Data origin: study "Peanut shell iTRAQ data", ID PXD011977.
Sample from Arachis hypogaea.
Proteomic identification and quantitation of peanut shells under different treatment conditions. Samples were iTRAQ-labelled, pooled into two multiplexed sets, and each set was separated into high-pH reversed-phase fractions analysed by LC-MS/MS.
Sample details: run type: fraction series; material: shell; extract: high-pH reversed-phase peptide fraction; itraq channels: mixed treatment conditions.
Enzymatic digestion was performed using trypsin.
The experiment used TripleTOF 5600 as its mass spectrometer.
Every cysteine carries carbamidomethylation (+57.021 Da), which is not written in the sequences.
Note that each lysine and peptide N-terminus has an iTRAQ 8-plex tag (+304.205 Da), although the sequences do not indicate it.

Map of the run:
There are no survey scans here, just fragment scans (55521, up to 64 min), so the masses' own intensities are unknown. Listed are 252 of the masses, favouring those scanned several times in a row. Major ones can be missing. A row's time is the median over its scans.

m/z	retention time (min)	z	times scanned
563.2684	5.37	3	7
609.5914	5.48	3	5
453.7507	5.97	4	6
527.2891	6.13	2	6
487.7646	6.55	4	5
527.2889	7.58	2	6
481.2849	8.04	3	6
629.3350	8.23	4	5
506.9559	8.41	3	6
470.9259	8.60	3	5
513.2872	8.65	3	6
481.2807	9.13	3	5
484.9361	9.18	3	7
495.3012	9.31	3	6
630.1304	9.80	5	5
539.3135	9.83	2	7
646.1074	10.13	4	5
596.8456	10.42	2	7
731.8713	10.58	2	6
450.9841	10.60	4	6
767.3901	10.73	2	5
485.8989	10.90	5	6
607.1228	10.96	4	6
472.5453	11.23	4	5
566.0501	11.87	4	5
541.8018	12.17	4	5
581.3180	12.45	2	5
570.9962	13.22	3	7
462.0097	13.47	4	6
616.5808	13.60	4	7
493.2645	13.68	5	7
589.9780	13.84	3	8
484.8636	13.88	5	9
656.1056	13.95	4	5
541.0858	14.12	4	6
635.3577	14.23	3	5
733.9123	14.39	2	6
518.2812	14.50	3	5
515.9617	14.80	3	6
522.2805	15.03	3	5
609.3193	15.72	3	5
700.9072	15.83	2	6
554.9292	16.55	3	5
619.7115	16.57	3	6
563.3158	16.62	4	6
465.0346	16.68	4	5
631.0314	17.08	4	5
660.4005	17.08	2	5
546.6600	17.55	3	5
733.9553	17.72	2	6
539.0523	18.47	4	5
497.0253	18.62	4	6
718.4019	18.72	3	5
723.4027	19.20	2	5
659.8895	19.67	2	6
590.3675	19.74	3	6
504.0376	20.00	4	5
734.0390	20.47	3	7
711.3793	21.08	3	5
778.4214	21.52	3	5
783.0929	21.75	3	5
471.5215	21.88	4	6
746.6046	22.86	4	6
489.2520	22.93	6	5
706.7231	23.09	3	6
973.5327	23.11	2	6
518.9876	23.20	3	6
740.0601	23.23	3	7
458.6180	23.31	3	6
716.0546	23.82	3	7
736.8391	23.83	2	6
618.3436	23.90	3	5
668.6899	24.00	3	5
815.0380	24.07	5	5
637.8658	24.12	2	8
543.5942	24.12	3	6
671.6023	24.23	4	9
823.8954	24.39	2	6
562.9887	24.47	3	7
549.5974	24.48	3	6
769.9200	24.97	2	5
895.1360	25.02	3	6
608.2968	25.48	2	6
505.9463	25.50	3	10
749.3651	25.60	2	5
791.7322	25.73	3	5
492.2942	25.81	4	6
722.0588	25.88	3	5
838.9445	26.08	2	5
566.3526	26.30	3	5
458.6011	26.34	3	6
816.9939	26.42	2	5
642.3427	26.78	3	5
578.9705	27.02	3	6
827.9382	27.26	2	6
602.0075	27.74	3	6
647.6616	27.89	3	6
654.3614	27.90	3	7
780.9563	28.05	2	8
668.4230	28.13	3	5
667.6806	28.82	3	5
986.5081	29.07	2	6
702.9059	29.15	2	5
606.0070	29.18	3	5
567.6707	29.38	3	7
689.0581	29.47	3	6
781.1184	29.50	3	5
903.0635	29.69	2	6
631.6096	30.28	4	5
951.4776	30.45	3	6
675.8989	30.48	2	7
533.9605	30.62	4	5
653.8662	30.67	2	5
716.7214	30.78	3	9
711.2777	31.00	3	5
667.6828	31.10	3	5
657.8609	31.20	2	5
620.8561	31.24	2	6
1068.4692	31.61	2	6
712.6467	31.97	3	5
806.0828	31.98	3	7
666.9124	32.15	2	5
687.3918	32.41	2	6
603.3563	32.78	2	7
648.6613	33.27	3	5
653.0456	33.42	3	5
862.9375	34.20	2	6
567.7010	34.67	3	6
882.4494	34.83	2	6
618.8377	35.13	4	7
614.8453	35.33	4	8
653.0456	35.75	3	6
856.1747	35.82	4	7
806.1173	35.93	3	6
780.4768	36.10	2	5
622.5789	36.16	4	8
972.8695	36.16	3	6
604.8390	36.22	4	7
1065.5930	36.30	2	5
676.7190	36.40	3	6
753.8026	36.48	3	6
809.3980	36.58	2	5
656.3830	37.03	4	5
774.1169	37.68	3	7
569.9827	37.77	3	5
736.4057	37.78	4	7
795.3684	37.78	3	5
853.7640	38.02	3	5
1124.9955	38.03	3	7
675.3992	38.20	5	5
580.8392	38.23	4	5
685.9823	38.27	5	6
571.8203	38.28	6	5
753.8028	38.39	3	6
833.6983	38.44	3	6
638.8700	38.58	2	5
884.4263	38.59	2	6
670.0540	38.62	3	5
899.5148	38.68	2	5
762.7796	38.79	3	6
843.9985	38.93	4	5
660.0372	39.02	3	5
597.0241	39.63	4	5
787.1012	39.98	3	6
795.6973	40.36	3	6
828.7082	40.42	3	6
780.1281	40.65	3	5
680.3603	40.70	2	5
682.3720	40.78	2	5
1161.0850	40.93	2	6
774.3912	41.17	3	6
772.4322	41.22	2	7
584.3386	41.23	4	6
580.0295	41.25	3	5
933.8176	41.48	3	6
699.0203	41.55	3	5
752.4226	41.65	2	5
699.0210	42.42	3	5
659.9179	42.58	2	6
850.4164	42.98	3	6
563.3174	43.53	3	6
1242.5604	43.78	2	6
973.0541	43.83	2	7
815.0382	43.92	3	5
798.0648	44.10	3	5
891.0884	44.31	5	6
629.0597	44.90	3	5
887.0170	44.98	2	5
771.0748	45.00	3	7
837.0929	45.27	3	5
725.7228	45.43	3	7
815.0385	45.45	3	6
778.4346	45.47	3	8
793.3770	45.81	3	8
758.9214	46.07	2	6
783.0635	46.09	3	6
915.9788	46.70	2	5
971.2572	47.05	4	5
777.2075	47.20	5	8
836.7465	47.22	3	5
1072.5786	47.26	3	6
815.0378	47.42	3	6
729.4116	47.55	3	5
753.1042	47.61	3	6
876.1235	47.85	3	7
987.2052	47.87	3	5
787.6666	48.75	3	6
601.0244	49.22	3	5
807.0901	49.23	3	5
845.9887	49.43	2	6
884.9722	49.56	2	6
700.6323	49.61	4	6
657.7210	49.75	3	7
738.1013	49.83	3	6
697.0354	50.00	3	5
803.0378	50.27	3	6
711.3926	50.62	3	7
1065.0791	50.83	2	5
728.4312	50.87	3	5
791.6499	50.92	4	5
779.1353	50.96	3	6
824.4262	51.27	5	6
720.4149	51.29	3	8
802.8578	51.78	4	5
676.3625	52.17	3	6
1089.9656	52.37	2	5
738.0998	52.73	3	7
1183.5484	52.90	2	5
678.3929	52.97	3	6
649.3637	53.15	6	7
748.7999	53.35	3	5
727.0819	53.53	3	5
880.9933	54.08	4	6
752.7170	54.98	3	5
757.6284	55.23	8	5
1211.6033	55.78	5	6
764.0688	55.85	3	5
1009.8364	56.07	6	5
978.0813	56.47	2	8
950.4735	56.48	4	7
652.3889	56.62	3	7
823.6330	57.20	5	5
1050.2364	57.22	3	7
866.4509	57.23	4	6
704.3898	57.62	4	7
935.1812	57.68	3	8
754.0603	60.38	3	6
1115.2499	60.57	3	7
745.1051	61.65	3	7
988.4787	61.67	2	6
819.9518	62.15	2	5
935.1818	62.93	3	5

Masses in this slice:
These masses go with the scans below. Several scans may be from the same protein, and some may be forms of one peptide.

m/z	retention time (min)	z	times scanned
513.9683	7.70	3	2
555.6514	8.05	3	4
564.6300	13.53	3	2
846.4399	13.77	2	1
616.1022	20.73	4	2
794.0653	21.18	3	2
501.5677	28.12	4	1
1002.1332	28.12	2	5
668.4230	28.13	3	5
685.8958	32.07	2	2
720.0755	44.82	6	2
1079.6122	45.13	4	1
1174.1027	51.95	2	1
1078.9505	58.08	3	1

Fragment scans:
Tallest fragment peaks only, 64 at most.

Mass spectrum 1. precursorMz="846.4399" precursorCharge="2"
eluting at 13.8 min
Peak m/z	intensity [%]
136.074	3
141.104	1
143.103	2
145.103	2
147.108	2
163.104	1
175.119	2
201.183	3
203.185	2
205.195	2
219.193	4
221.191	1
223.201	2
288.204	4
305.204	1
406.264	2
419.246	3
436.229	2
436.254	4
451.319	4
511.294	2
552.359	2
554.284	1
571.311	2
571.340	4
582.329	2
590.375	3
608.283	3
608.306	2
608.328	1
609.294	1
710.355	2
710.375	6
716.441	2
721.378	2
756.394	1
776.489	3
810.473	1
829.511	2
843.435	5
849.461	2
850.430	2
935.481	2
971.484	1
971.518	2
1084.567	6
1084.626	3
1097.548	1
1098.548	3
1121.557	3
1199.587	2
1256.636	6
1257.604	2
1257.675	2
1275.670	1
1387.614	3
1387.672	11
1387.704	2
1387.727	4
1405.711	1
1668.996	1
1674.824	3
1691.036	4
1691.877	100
Fragment matches: 175.119 = y1, 288.204 = y2, 436.254 = b1, 554.284 = y5-NH3, 571.311 = y5, 608.306 = b3, 721.378 = b4, 756.394 = y7, 843.435 = y8, 971.484 = y9, 1084.567 = y10, 1121.557 = b8, 1199.587 = y11, 1256.636 = y12, 1257.604 = b10-H2O, 1387.672 = b11-NH3, 1691.877 = prec
Proposed sequence: MGDLQSGQPGEIR
Match probability: 0.99
Not ruled out: none
Source protein: Peroxidase (Ahy_A10g047994, A0A445B449)

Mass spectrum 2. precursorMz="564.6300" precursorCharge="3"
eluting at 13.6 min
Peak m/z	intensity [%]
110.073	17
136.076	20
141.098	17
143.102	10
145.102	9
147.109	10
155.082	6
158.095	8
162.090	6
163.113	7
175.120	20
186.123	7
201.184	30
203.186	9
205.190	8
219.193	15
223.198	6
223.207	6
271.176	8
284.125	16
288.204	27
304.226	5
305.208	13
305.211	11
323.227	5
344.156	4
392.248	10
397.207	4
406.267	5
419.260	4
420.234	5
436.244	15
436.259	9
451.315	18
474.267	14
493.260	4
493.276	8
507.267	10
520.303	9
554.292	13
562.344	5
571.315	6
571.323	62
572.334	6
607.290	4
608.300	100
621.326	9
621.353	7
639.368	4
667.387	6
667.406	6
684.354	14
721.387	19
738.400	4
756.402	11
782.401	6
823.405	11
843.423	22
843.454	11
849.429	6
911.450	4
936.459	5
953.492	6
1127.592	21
The same neutral mass as scan 1, at another charge and at about the same time. Shared peaks include scan 1's b1, b3, b4, y1, y2, y5, y7 and y8.
Fragment matches: 155.082 = internal PG, 158.095 = y1-NH3, 175.120 = y1, 271.176 = y2-NH3, 284.125 = internal PGE, 288.204 = y2, 305.211 = intact tag, 397.207 = internal PGEI, 436.259 = b1, 474.267 = y4, 493.276 = b2, 554.292 = y5-NH3, 571.323 = y5, 608.300 = b3, 721.387 = b4, 738.400 = y7-H2O, 756.402 = y7, 843.423 = y8, 849.429 = b5, 936.459 = b6, 953.492 = y9-H2O
Proposed sequence: MGDLQSGQPGEIR
Match probability: 0.99
Not ruled out: none
Source protein: Peroxidase (Ahy_A10g047994, A0A445B449)

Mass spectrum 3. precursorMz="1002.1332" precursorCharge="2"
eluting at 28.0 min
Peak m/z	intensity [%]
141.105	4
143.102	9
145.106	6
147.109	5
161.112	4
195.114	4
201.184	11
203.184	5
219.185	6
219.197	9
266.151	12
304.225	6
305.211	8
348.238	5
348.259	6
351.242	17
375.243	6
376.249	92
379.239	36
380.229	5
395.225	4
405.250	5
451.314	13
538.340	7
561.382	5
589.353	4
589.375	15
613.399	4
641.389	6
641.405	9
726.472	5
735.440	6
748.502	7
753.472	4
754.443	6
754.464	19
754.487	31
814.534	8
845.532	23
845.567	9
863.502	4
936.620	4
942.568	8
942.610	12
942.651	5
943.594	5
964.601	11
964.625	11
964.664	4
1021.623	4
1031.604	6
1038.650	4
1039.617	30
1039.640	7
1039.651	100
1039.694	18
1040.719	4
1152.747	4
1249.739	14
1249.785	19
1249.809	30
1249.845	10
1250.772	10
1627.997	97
Fragment matches: 266.151 = internal PPA, 305.211 = intact tag, 348.259 = a1, 376.249 = b1, 395.225 = internal PPLS, 405.250 = internal PLPP, 451.314 = y1, 538.340 = y2, 613.399 = a4, 641.389 = b4, 748.502 = y4, 754.487 = b5, 845.532 = y5, 936.620 = a7, 942.610 = y6, 964.625 = b7, 1021.623 = y7-H2O, 1039.640 = y7, 1152.747 = y8, 1249.785 = y9, 1627.997 = y13
Proposed sequence: APPAIPLPPPPLSK
Match probability: 0.99
Not ruled out: none
Source protein: CN hydrolase domain-containing protein (Ahy_B10g105925, A0A444X977)

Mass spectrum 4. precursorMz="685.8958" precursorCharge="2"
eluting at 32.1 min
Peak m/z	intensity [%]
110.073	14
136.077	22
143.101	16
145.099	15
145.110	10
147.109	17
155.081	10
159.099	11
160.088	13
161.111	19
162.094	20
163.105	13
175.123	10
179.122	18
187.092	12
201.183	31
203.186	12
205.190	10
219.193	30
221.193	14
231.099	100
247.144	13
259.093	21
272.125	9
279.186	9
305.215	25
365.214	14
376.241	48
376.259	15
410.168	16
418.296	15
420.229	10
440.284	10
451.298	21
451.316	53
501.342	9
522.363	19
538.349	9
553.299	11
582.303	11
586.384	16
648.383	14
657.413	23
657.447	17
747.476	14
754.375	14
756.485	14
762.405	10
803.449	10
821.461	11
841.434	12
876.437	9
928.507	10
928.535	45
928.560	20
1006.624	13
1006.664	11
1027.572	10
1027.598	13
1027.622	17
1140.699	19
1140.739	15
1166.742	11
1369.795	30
Fragment matches: 231.099 = y2, 376.241 = b1, 586.384 = b3, 657.413 = b4, 756.485 = b5, 928.535 = b7, 1027.598 = b8, 1140.699 = b9
Proposed sequence: APIAVGDVIPD
Match probability: 0.99
Not ruled out: none
Source protein: Glutaredoxin-dependent peroxiredoxin (Ahy_B05g074802, Q06H32)

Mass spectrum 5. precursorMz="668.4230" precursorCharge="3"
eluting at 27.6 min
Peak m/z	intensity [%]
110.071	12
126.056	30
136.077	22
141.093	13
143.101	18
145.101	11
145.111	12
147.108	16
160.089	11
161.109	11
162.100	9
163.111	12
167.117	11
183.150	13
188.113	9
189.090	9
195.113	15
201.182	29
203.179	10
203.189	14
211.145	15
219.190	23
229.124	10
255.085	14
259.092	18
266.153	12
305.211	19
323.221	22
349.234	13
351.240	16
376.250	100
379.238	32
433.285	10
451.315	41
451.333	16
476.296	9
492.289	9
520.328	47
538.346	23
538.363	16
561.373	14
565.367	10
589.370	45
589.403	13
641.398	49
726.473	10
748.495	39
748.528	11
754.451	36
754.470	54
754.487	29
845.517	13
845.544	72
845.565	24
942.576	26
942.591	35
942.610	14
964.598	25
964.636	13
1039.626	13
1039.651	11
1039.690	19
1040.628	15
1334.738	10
Same neutral mass as scan 3, in a different charge state and at about the same time. Shared peaks include that scan's b4, b5, y1, y2, y4, y5, y6 and y7.
Fragment matches: 305.211 = intact tag, 376.250 = b1, 451.315 = y1, 520.328 = y7++, 538.346 = y2, 589.370 = internal PPAIPL, 641.398 = b4, 748.495 = y4, 754.470 = b5, 845.544 = y5, 942.591 = y6, 964.598 = b7, 1039.651 = y7
Proposed sequence: APPAIPLPPPPLSK
Match probability: 0.99
Not ruled out: none
Source protein: CN hydrolase domain-containing protein (Ahy_B10g105925, A0A444X977)

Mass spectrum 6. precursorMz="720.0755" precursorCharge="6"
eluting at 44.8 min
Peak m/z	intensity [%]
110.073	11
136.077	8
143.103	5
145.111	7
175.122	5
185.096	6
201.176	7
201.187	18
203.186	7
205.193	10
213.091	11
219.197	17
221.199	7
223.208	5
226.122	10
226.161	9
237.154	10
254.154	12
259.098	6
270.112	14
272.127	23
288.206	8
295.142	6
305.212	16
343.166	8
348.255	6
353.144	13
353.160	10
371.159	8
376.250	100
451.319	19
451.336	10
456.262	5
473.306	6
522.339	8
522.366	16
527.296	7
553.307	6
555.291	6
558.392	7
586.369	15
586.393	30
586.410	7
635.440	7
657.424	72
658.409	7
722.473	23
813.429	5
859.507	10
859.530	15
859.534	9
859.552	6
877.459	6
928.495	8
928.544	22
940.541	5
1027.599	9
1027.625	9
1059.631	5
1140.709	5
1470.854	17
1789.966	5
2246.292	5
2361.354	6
Compared with scan 4, the neutral mass is about 2944.63 Da heavier. The peaks in common include scan 4's b1, b3, b4, b7, b8 and b9.
Fragment matches: 110.073 = immonium H, 226.161 = y1++, 305.212 = intact tag, 348.255 = a1, 371.159 = internal PDGT, 376.250 = b1, 451.319 = y1, 473.306 = b2, 558.392 = a3, 586.393 = b3, 635.440 = y3, 657.424 = b4, 722.473 = y4, 859.530 = y5, 928.544 = b7, 1027.599 = b8, 1059.631 = y7, 1140.709 = b9, 1470.854 = y11, 2246.292 = y15
Proposed sequence: APIAVGDVIPDGTLAFLDNDNKPQSVSIHSLAK
Match probability: 0.90
Not ruled out: none
Source protein: Glutaredoxin-dependent peroxiredoxin (Ahy_B05g074802, Q06H32)

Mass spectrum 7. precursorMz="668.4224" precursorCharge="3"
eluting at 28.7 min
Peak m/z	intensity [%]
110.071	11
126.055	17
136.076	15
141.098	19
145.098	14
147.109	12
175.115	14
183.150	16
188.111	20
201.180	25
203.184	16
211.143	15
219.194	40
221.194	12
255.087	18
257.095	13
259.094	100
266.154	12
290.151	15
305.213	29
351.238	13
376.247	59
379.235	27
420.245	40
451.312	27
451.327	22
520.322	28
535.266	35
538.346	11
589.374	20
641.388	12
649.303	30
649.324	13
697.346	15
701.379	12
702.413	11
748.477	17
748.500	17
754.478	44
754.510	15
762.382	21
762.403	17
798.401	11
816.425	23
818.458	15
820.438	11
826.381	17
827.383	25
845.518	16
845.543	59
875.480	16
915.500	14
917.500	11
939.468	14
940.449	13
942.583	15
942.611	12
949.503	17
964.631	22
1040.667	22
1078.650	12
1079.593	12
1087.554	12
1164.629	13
Same precursor as scan 5. The peaks in common include scan 5's b1, b4, b5, y1, y2, y5, y6 and y7++.
Fragment matches: 305.213 = intact tag, 376.247 = b1, 451.312 = y1, 520.322 = y7++, 538.346 = y2, 641.388 = b4, 748.477 = y4, 754.478 = b5, 845.543 = y5, 942.583 = y6
Proposed sequence: APPAIPLPPPPLSK
Match probability: 0.99
Not ruled out: none
Source protein: CN hydrolase domain-containing protein (Ahy_B10g105925, A0A444X977)

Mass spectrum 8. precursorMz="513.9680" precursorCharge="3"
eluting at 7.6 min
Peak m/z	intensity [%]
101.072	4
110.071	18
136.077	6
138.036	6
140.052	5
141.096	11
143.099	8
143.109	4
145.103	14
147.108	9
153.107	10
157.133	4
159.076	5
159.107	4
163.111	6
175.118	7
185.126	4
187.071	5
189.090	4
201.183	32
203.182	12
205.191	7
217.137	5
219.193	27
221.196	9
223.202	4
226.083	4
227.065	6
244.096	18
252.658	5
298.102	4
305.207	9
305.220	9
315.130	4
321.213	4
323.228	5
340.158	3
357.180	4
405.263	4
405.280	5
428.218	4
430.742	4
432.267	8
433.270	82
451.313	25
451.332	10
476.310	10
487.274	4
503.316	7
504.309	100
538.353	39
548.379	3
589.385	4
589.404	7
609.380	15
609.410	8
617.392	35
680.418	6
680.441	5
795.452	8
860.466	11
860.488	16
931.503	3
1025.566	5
Fragment matches: 101.072 = immonium Q, 157.133 = internal AI-CO, 159.076 = internal AS, 185.126 = internal AI, 187.071 = internal DA, 315.130 = internal QDA, 405.280 = a1, 433.270 = b1, 451.313 = y1, 476.310 = a2, 487.274 = b2-NH3, 504.309 = b2, 538.353 = y2, 589.404 = a3, 609.380 = y3, 617.392 = b3, 680.418 = y4, 795.452 = y5, 860.488 = b5, 931.503 = b6
Proposed sequence: QAIQDAASK
Match probability: 0.99
Not ruled out: none
Source protein: CN hydrolase domain-containing protein (Ahy_B10g105925, A0A444X977)

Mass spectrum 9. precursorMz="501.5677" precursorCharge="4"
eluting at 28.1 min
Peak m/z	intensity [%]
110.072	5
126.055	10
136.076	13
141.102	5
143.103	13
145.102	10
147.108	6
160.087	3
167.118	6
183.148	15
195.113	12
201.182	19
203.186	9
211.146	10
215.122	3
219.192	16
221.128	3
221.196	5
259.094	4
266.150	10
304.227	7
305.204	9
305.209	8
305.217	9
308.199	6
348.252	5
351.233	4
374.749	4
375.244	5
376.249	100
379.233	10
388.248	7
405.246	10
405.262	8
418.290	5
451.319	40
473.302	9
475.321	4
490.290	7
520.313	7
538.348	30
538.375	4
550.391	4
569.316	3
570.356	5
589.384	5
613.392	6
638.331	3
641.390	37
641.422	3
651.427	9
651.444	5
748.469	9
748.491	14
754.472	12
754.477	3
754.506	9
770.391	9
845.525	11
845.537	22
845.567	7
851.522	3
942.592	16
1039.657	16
Same neutral mass as scan 7, at another charge. The peaks in common include that scan's b1, b4, b5, y1, y2, y4, y5 and y6.
Fragment matches: 167.118 = internal PP-CO, 195.113 = internal PP, 266.150 = internal PPA, 348.252 = a1, 374.749 = y4++, 376.249 = b1, 379.233 = internal PPAI, 405.246 = internal PLPP, 451.319 = y1, 473.302 = b2, 538.348 = y2, 570.356 = b3, 641.390 = b4, 651.427 = y3, 748.491 = y4, 754.477 = b5, 845.537 = y5, 851.522 = b6, 942.592 = y6, 1039.657 = y7
Proposed sequence: APPAIPLPPPPLSK
Match probability: 0.99
Not ruled out: none
Source protein: CN hydrolase domain-containing protein (Ahy_B10g105925, A0A444X977)

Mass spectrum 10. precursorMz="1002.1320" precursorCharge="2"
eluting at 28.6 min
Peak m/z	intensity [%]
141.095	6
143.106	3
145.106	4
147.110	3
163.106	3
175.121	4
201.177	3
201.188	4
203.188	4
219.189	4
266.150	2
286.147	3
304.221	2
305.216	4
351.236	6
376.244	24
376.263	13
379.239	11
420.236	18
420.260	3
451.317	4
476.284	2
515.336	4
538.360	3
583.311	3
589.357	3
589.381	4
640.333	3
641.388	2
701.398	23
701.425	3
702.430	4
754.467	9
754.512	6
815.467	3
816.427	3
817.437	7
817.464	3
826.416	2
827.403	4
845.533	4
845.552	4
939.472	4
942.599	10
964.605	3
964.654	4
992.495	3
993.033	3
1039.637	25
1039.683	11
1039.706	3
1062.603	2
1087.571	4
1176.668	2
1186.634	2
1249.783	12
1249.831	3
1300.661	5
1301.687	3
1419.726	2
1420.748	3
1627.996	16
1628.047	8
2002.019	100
The same neutral mass as scan 5, in a different charge state. Recurring here: that scan's b1, b4, b5, b7, y1, y5, y6 and y7.
Fragment matches: 266.150 = internal PPA, 376.244 = b1, 451.317 = y1, 476.284 = internal PPAIP, 538.360 = y2, 641.388 = b4, 754.467 = b5, 845.533 = y5, 942.599 = y6, 964.605 = b7, 1039.637 = y7, 1249.783 = y9, 1627.996 = y13
Proposed sequence: APPAIPLPPPPLSK
Match probability: 0.99
Not ruled out: none
Source protein: CN hydrolase domain-containing protein (Ahy_B10g105925, A0A444X977)

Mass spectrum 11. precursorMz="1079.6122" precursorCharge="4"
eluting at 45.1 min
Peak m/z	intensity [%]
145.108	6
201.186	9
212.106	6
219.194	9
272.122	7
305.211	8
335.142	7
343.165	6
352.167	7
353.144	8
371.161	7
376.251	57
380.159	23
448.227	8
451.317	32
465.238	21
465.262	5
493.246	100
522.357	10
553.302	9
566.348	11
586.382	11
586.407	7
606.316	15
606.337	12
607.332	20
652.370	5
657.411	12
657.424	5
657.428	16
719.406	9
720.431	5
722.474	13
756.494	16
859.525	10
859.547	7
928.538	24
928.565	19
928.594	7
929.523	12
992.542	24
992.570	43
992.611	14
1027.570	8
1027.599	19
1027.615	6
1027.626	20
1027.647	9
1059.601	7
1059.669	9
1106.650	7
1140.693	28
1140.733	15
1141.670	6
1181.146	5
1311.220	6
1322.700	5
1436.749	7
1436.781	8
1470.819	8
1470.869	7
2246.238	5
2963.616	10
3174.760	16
The same neutral mass as scan 6, in a different charge state and at about the same time. Recurring here: that scan's b4, b7, b8, b9, y1, y4, y5 and y11.
Fragment matches: 272.122 = internal VGD, 305.211 = intact tag, 376.251 = b1, 451.317 = y1, 522.357 = y2, 586.382 = b3, 657.424 = b4, 722.474 = y4, 756.494 = b5, 859.525 = y5, 928.538 = b7, 1027.615 = b8, 1140.693 = b9, 1141.670 = y8-NH3, 1181.146 = y16++, 1311.220 = y18++, 1470.869 = y11, 2246.238 = y15, 2963.616 = y22
Proposed sequence: APIAVGDVIPDGTLAFLDNDNKPQSVSIHSLAK
Match probability: 0.99
Not ruled out: none
Source protein: Glutaredoxin-dependent peroxiredoxin (Ahy_B05g074802, Q06H32)

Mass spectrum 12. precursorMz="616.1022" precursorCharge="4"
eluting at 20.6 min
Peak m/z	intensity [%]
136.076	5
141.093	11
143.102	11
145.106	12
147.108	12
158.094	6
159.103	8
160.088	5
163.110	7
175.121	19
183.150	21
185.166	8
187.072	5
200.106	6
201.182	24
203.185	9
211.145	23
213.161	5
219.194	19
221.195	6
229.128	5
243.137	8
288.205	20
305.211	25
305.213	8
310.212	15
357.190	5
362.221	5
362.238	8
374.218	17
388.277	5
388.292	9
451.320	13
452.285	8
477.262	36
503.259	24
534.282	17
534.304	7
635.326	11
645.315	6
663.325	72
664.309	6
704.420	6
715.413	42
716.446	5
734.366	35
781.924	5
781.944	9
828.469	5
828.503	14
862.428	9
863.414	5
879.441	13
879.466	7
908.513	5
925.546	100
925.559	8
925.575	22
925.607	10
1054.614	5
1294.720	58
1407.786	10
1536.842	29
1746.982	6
Fragment matches: 158.094 = y1-NH3, 175.121 = y1, 183.150 = internal PL-CO, 185.166 = internal LV-CO, 187.072 = internal GE, 200.106 = internal AQ, 211.145 = internal PL, 213.161 = internal LV, 229.128 = y2-NH3, 243.137 = internal LE, 305.213 = intact tag, 310.212 = internal PLV, 357.190 = y3-NH3, 362.238 = b1, 374.218 = y3, 477.262 = b2, 503.259 = y4, 534.282 = b3, 645.315 = b4-H2O, 663.325 = b4, 704.420 = b8++, 715.413 = y6, 734.366 = b5, 828.503 = y7, 862.428 = b6, 908.513 = y8-NH3, 925.546 = y8, 1294.720 = b7, 1407.786 = b8, 1536.842 = b9, 1746.982 = b11
Proposed sequence: GDGEAQKLEPLVIEQAR
Match probability: 0.99
Not ruled out: none
Source protein: Sigma 54 modulation/S30EA ribosomal protein C-terminal domain-containing protein (Ahy_A10g048942, A0A445B6D1)

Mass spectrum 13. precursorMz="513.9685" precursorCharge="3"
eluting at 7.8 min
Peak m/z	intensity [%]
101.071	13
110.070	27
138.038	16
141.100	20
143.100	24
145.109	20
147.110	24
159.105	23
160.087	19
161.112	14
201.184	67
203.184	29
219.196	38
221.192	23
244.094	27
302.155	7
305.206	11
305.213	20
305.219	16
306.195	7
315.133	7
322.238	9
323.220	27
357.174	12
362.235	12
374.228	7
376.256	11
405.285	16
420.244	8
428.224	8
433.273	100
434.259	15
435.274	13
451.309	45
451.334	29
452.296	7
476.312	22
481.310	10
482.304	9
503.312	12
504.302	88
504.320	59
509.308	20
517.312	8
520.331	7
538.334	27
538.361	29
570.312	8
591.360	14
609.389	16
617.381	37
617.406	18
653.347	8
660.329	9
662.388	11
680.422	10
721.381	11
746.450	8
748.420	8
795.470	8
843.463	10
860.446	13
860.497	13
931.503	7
The same precursor as scan 8 and at about the same time. Shared peaks include that scan's b1, b2, b3, b6, y1, y3 and y4.
Fragment matches: 101.071 = immonium Q, 357.174 = internal IQD, 433.273 = b1, 451.309 = y1, 476.312 = a2, 504.302 = b2, 520.331 = y2-H2O, 609.389 = y3, 617.381 = b3, 680.422 = y4, 843.463 = b5-NH3, 931.503 = b6
Proposed sequence: QAIQDAASK
Match probability: 0.98
Not ruled out: none
Source protein: CN hydrolase domain-containing protein (Ahy_B10g105925, A0A444X977)

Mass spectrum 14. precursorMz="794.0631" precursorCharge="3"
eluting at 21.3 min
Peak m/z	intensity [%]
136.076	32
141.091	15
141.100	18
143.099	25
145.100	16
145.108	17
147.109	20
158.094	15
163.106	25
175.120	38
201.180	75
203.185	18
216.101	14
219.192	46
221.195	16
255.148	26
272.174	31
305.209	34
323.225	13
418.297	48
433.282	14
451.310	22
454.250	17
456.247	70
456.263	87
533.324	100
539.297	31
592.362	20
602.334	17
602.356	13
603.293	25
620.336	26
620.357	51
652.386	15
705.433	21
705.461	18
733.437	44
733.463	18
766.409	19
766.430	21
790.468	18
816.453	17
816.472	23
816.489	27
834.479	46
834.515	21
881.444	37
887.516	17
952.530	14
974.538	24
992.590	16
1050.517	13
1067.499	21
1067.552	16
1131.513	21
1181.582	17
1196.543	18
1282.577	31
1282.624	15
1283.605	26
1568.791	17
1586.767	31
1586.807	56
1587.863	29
Fragment matches: 158.094 = y1-NH3, 175.120 = y1, 255.148 = y2-NH3, 272.174 = y2, 418.297 = b1, 456.263 = y4, 533.324 = b2, 539.297 = y5-CH4SO, 592.362 = a3, 602.356 = b3-H2O, 603.293 = y5, 620.357 = b3, 733.437 = b4, 816.472 = b5-H2O, 834.479 = b5, 881.444 = y8-CH4SO, 887.516 = b6-H2O, 974.538 = b7-H2O, 1131.513 = y10
Proposed sequence: LDSLTASQEDADNIM(ox)PSPR
Match probability: 0.99
Not ruled out: none
Source protein: Peroxidase (Ahy_A10g047994, A0A445B449)

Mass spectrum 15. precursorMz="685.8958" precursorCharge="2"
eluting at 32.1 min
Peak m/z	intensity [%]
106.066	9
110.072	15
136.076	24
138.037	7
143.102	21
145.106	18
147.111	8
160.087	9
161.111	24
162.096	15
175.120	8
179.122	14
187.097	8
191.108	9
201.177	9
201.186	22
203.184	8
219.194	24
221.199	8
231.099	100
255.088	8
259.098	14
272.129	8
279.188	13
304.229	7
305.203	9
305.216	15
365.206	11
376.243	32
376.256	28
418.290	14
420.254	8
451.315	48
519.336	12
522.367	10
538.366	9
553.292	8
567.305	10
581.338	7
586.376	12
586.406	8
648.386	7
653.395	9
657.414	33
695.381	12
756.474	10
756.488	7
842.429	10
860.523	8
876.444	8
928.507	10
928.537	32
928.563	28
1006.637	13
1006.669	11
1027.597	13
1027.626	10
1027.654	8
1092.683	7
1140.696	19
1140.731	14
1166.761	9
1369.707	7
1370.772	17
Same precursor as scan 4 and at about the same time. Recurring here: scan 4's b3, b4, b5, b7, b8, b9 and y2.
Fragment matches: 231.099 = y2, 376.256 = b1, 553.292 = internal PIAVGD, 586.376 = b3, 657.414 = b4, 756.488 = b5, 928.537 = b7, 1027.597 = b8, 1140.696 = b9, 1370.772 = prec
Proposed sequence: APIAVGDVIPD
Match probability: 0.99
Not ruled out: none
Source protein: Glutaredoxin-dependent peroxiredoxin (Ahy_B05g074802, Q06H32)

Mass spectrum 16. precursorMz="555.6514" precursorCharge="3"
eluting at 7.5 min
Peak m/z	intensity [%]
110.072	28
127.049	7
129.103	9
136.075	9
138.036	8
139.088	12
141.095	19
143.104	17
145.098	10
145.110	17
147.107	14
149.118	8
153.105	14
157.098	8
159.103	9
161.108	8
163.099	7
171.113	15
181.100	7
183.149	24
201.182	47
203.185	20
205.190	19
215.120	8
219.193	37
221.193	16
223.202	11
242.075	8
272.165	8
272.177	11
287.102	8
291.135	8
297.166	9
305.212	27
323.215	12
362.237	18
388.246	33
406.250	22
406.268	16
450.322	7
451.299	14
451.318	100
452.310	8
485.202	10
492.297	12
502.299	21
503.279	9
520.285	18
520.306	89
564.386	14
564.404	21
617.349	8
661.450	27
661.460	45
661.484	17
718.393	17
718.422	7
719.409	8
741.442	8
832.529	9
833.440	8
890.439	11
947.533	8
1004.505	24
Fragment matches: 305.212 = intact tag, 388.246 = y4++, 451.318 = y1, 485.202 = internal PTN(deam)GN, 502.299 = b2-H2O, 503.279 = b2-NH3, 520.306 = b2, 564.404 = y2, 617.349 = b3, 661.460 = y3, 718.393 = b4, 832.529 = y5, 833.440 = b5, 890.439 = b6, 947.533 = y6, 1004.505 = b7
Proposed sequence: TNPTN(deam)GNPLK
Match probability: 0.98
Not ruled out: none
Source protein: Agglutinin (Ahy_B09g099017, A0A444XSM6)

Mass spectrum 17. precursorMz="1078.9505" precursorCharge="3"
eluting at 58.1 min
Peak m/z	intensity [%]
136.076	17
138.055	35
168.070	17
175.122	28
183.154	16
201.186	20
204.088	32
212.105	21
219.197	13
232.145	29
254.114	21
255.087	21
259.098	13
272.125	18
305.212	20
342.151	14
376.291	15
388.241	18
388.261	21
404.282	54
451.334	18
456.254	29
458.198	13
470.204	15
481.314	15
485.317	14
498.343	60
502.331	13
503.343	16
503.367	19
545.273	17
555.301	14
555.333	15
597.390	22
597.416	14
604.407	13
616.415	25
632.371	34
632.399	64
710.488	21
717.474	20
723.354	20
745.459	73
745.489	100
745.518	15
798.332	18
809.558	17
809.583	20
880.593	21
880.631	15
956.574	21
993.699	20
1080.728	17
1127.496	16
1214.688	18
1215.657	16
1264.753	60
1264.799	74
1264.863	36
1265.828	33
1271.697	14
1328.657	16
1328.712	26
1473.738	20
Fragment matches: 175.122 = y1, 272.125 = internal GVD, 376.291 = a1, 404.282 = b1, 481.314 = y4-NH3, 498.343 = y4, 503.343 = b2, 597.416 = y5, 604.407 = a3, 632.399 = b3, 710.488 = y6, 745.489 = b4, 809.558 = y7, 880.593 = y8, 956.574 = b6, 993.699 = y9, 1080.728 = y10, 1214.688 = b8, 1264.799 = y12, 1271.697 = b9, 1328.712 = b10
Proposed sequence: VVELPNEEGGVDSEIVPSSLAVIVPILR
Match probability: 0.99
Not ruled out: none
Source protein: 1,3-beta-glucan synthase (Ahy_A01g004165, A0A445EV32)

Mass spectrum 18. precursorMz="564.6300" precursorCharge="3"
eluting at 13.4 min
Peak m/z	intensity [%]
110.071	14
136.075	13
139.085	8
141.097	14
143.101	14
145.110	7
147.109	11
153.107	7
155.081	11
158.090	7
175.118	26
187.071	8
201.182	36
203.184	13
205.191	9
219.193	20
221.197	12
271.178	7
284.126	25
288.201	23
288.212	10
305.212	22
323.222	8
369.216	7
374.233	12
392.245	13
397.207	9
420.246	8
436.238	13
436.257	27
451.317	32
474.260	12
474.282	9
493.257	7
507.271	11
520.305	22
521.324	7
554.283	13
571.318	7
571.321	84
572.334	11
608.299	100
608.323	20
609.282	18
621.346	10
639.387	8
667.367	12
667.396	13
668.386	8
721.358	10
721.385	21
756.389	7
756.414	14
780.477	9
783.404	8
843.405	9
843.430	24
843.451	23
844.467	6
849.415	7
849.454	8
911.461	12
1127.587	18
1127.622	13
Same precursor as scan 2 and at about the same time. The peaks in common include that scan's b3, b4, y1, y2, y4, y5, y7 and y8.
Fragment matches: 158.090 = y1-NH3, 175.118 = y1, 271.178 = y2-NH3, 288.201 = y2, 305.212 = intact tag, 397.207 = internal PGEI, 436.257 = b1, 474.260 = y4, 554.283 = y5-NH3, 571.321 = y5, 608.299 = b3, 721.385 = b4, 756.389 = y7, 843.430 = y8, 849.454 = b5
Proposed sequence: MGDLQSGQPGEIR
Match probability: 0.99
Not ruled out: none
Source protein: Peroxidase (Ahy_A10g047994, A0A445B449)

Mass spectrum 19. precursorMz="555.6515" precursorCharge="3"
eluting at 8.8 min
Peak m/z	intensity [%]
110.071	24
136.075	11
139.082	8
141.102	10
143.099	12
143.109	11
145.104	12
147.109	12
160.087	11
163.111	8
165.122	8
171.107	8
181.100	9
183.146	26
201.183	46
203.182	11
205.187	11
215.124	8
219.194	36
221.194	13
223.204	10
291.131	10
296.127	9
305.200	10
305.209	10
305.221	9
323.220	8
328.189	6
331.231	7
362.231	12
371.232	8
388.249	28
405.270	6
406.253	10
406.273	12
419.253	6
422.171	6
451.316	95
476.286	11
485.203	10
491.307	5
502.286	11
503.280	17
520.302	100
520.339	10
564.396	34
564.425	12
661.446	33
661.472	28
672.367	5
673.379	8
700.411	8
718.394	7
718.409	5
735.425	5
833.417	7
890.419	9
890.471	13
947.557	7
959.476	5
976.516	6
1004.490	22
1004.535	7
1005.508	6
The same precursor as scan 16. The peaks in common include scan 16's b2, b4, b7, y1, y2, y3 and y4++.
Fragment matches: 305.209 = intact tag, 331.231 = y3++, 388.249 = y4++, 406.253 = b1, 451.316 = y1, 502.286 = b2-H2O, 503.280 = b2-NH3, 520.302 = b2, 564.396 = y2, 661.446 = y3, 718.409 = b4, 833.417 = b5, 947.557 = y6, 1004.490 = b7
Proposed sequence: TNPTN(deam)GNPLK
Match probability: 0.80
Not ruled out: TNPTNGN(deam)PLK, probability 0.15
The fragments leave the site open.
Source protein: Agglutinin (Ahy_B09g099017, A0A444XSM6)

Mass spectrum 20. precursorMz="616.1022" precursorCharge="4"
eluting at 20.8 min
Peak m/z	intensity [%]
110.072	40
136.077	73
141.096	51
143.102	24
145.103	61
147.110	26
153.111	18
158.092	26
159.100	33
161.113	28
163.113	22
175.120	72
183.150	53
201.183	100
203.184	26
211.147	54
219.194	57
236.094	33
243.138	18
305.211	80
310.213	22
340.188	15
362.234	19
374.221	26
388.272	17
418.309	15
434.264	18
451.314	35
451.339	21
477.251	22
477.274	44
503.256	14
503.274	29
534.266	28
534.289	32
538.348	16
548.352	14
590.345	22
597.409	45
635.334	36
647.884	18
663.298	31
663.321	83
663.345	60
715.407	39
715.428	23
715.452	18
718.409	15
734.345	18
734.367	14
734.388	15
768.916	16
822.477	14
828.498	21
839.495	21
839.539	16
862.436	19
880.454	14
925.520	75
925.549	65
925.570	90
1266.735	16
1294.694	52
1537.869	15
Same precursor as scan 12 and at about the same time. Shared peaks include that scan's b5, b6, y1, y3, y4, y6, y7 and y8.
Fragment matches: 158.092 = y1-NH3, 175.120 = y1, 310.213 = internal PLV, 340.188 = internal LEP, 362.234 = b1, 374.221 = y3, 503.256 = y4, 534.289 = b3, 635.334 = a4, 663.321 = b4, 715.407 = y6, 734.367 = b5, 768.916 = b9++, 828.498 = y7, 862.436 = b6, 925.549 = y8
Proposed sequence: GDGEAQKLEPLVIEQAR
Match probability: 0.99
Not ruled out: none
Source protein: Sigma 54 modulation/S30EA ribosomal protein C-terminal domain-containing protein (Ahy_A10g048942, A0A445B6D1)

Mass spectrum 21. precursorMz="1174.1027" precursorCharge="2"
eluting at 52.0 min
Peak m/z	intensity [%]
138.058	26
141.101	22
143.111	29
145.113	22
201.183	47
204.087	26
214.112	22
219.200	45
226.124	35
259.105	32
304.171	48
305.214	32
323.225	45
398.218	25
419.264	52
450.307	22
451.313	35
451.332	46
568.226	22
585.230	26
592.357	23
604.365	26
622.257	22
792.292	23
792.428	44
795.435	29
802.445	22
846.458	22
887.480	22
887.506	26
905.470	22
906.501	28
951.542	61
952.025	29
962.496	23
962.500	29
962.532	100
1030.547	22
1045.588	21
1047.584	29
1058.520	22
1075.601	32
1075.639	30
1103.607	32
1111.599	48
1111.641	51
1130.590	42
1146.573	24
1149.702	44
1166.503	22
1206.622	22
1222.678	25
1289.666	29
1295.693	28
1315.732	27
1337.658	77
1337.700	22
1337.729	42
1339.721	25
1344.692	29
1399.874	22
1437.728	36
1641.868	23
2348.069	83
Fragment matches: none
Proposed sequence: no peptide assigned

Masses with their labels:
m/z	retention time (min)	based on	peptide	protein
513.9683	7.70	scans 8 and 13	QAIQDAASK	CN hydrolase domain-containing protein (A0A444X977)
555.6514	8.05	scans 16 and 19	TNPTN(deam)GNPLK	Agglutinin (A0A444XSM6)
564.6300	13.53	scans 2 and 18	MGDLQSGQPGEIR	Peroxidase (A0A445B449)
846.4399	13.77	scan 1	MGDLQSGQPGEIR	Peroxidase (A0A445B449)
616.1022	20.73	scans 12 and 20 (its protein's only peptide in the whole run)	GDGEAQKLEPLVIEQAR	Sigma 54 modulation/S30EA ribosomal protein C-terminal domain-containing protein (A0A445B6D1) (rests on one peptide)
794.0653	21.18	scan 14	LDSLTASQEDADNIM(ox)PSPR	Peroxidase (A0A445B449)
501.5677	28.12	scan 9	APPAIPLPPPPLSK	CN hydrolase domain-containing protein (A0A444X977)
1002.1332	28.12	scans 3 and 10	APPAIPLPPPPLSK	CN hydrolase domain-containing protein (A0A444X977)
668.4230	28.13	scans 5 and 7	APPAIPLPPPPLSK	CN hydrolase domain-containing protein (A0A444X977)
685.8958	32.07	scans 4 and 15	APIAVGDVIPD	Glutaredoxin-dependent peroxiredoxin (Q06H32)
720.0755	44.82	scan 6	APIAVGDVIPDGTLAFLDNDNKPQSVSIHSLAK	Glutaredoxin-dependent peroxiredoxin (Q06H32)
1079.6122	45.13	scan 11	APIAVGDVIPDGTLAFLDNDNKPQSVSIHSLAK	Glutaredoxin-dependent peroxiredoxin (Q06H32)
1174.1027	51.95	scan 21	unknown	-
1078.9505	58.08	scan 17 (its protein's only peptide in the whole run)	VVELPNEEGGVDSEIVPSSLAVIVPILR	1,3-beta-glucan synthase (A0A445EV32) (rests on one peptide)

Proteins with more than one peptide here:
- Scans 1, 2, 14 and 18: 2 peptides of Peroxidase (Ahy_A10g047994, A0A445B449). These scans cover residues 149-167 and 304-316 of its 344 residues.
- Scans 3, 5, 7, 8, 9, 10 and 13: 2 peptides of CN hydrolase domain-containing protein (Ahy_B10g105925, A0A444X977). These scans cover residues 64-77 and 125-133 of its 384 residues.
- Scans 4, 6, 11 and 15: 2 peptides of Glutaredoxin-dependent peroxiredoxin (Ahy_B05g074802, Q06H32). These scans cover residues 2-34 of its 162 residues.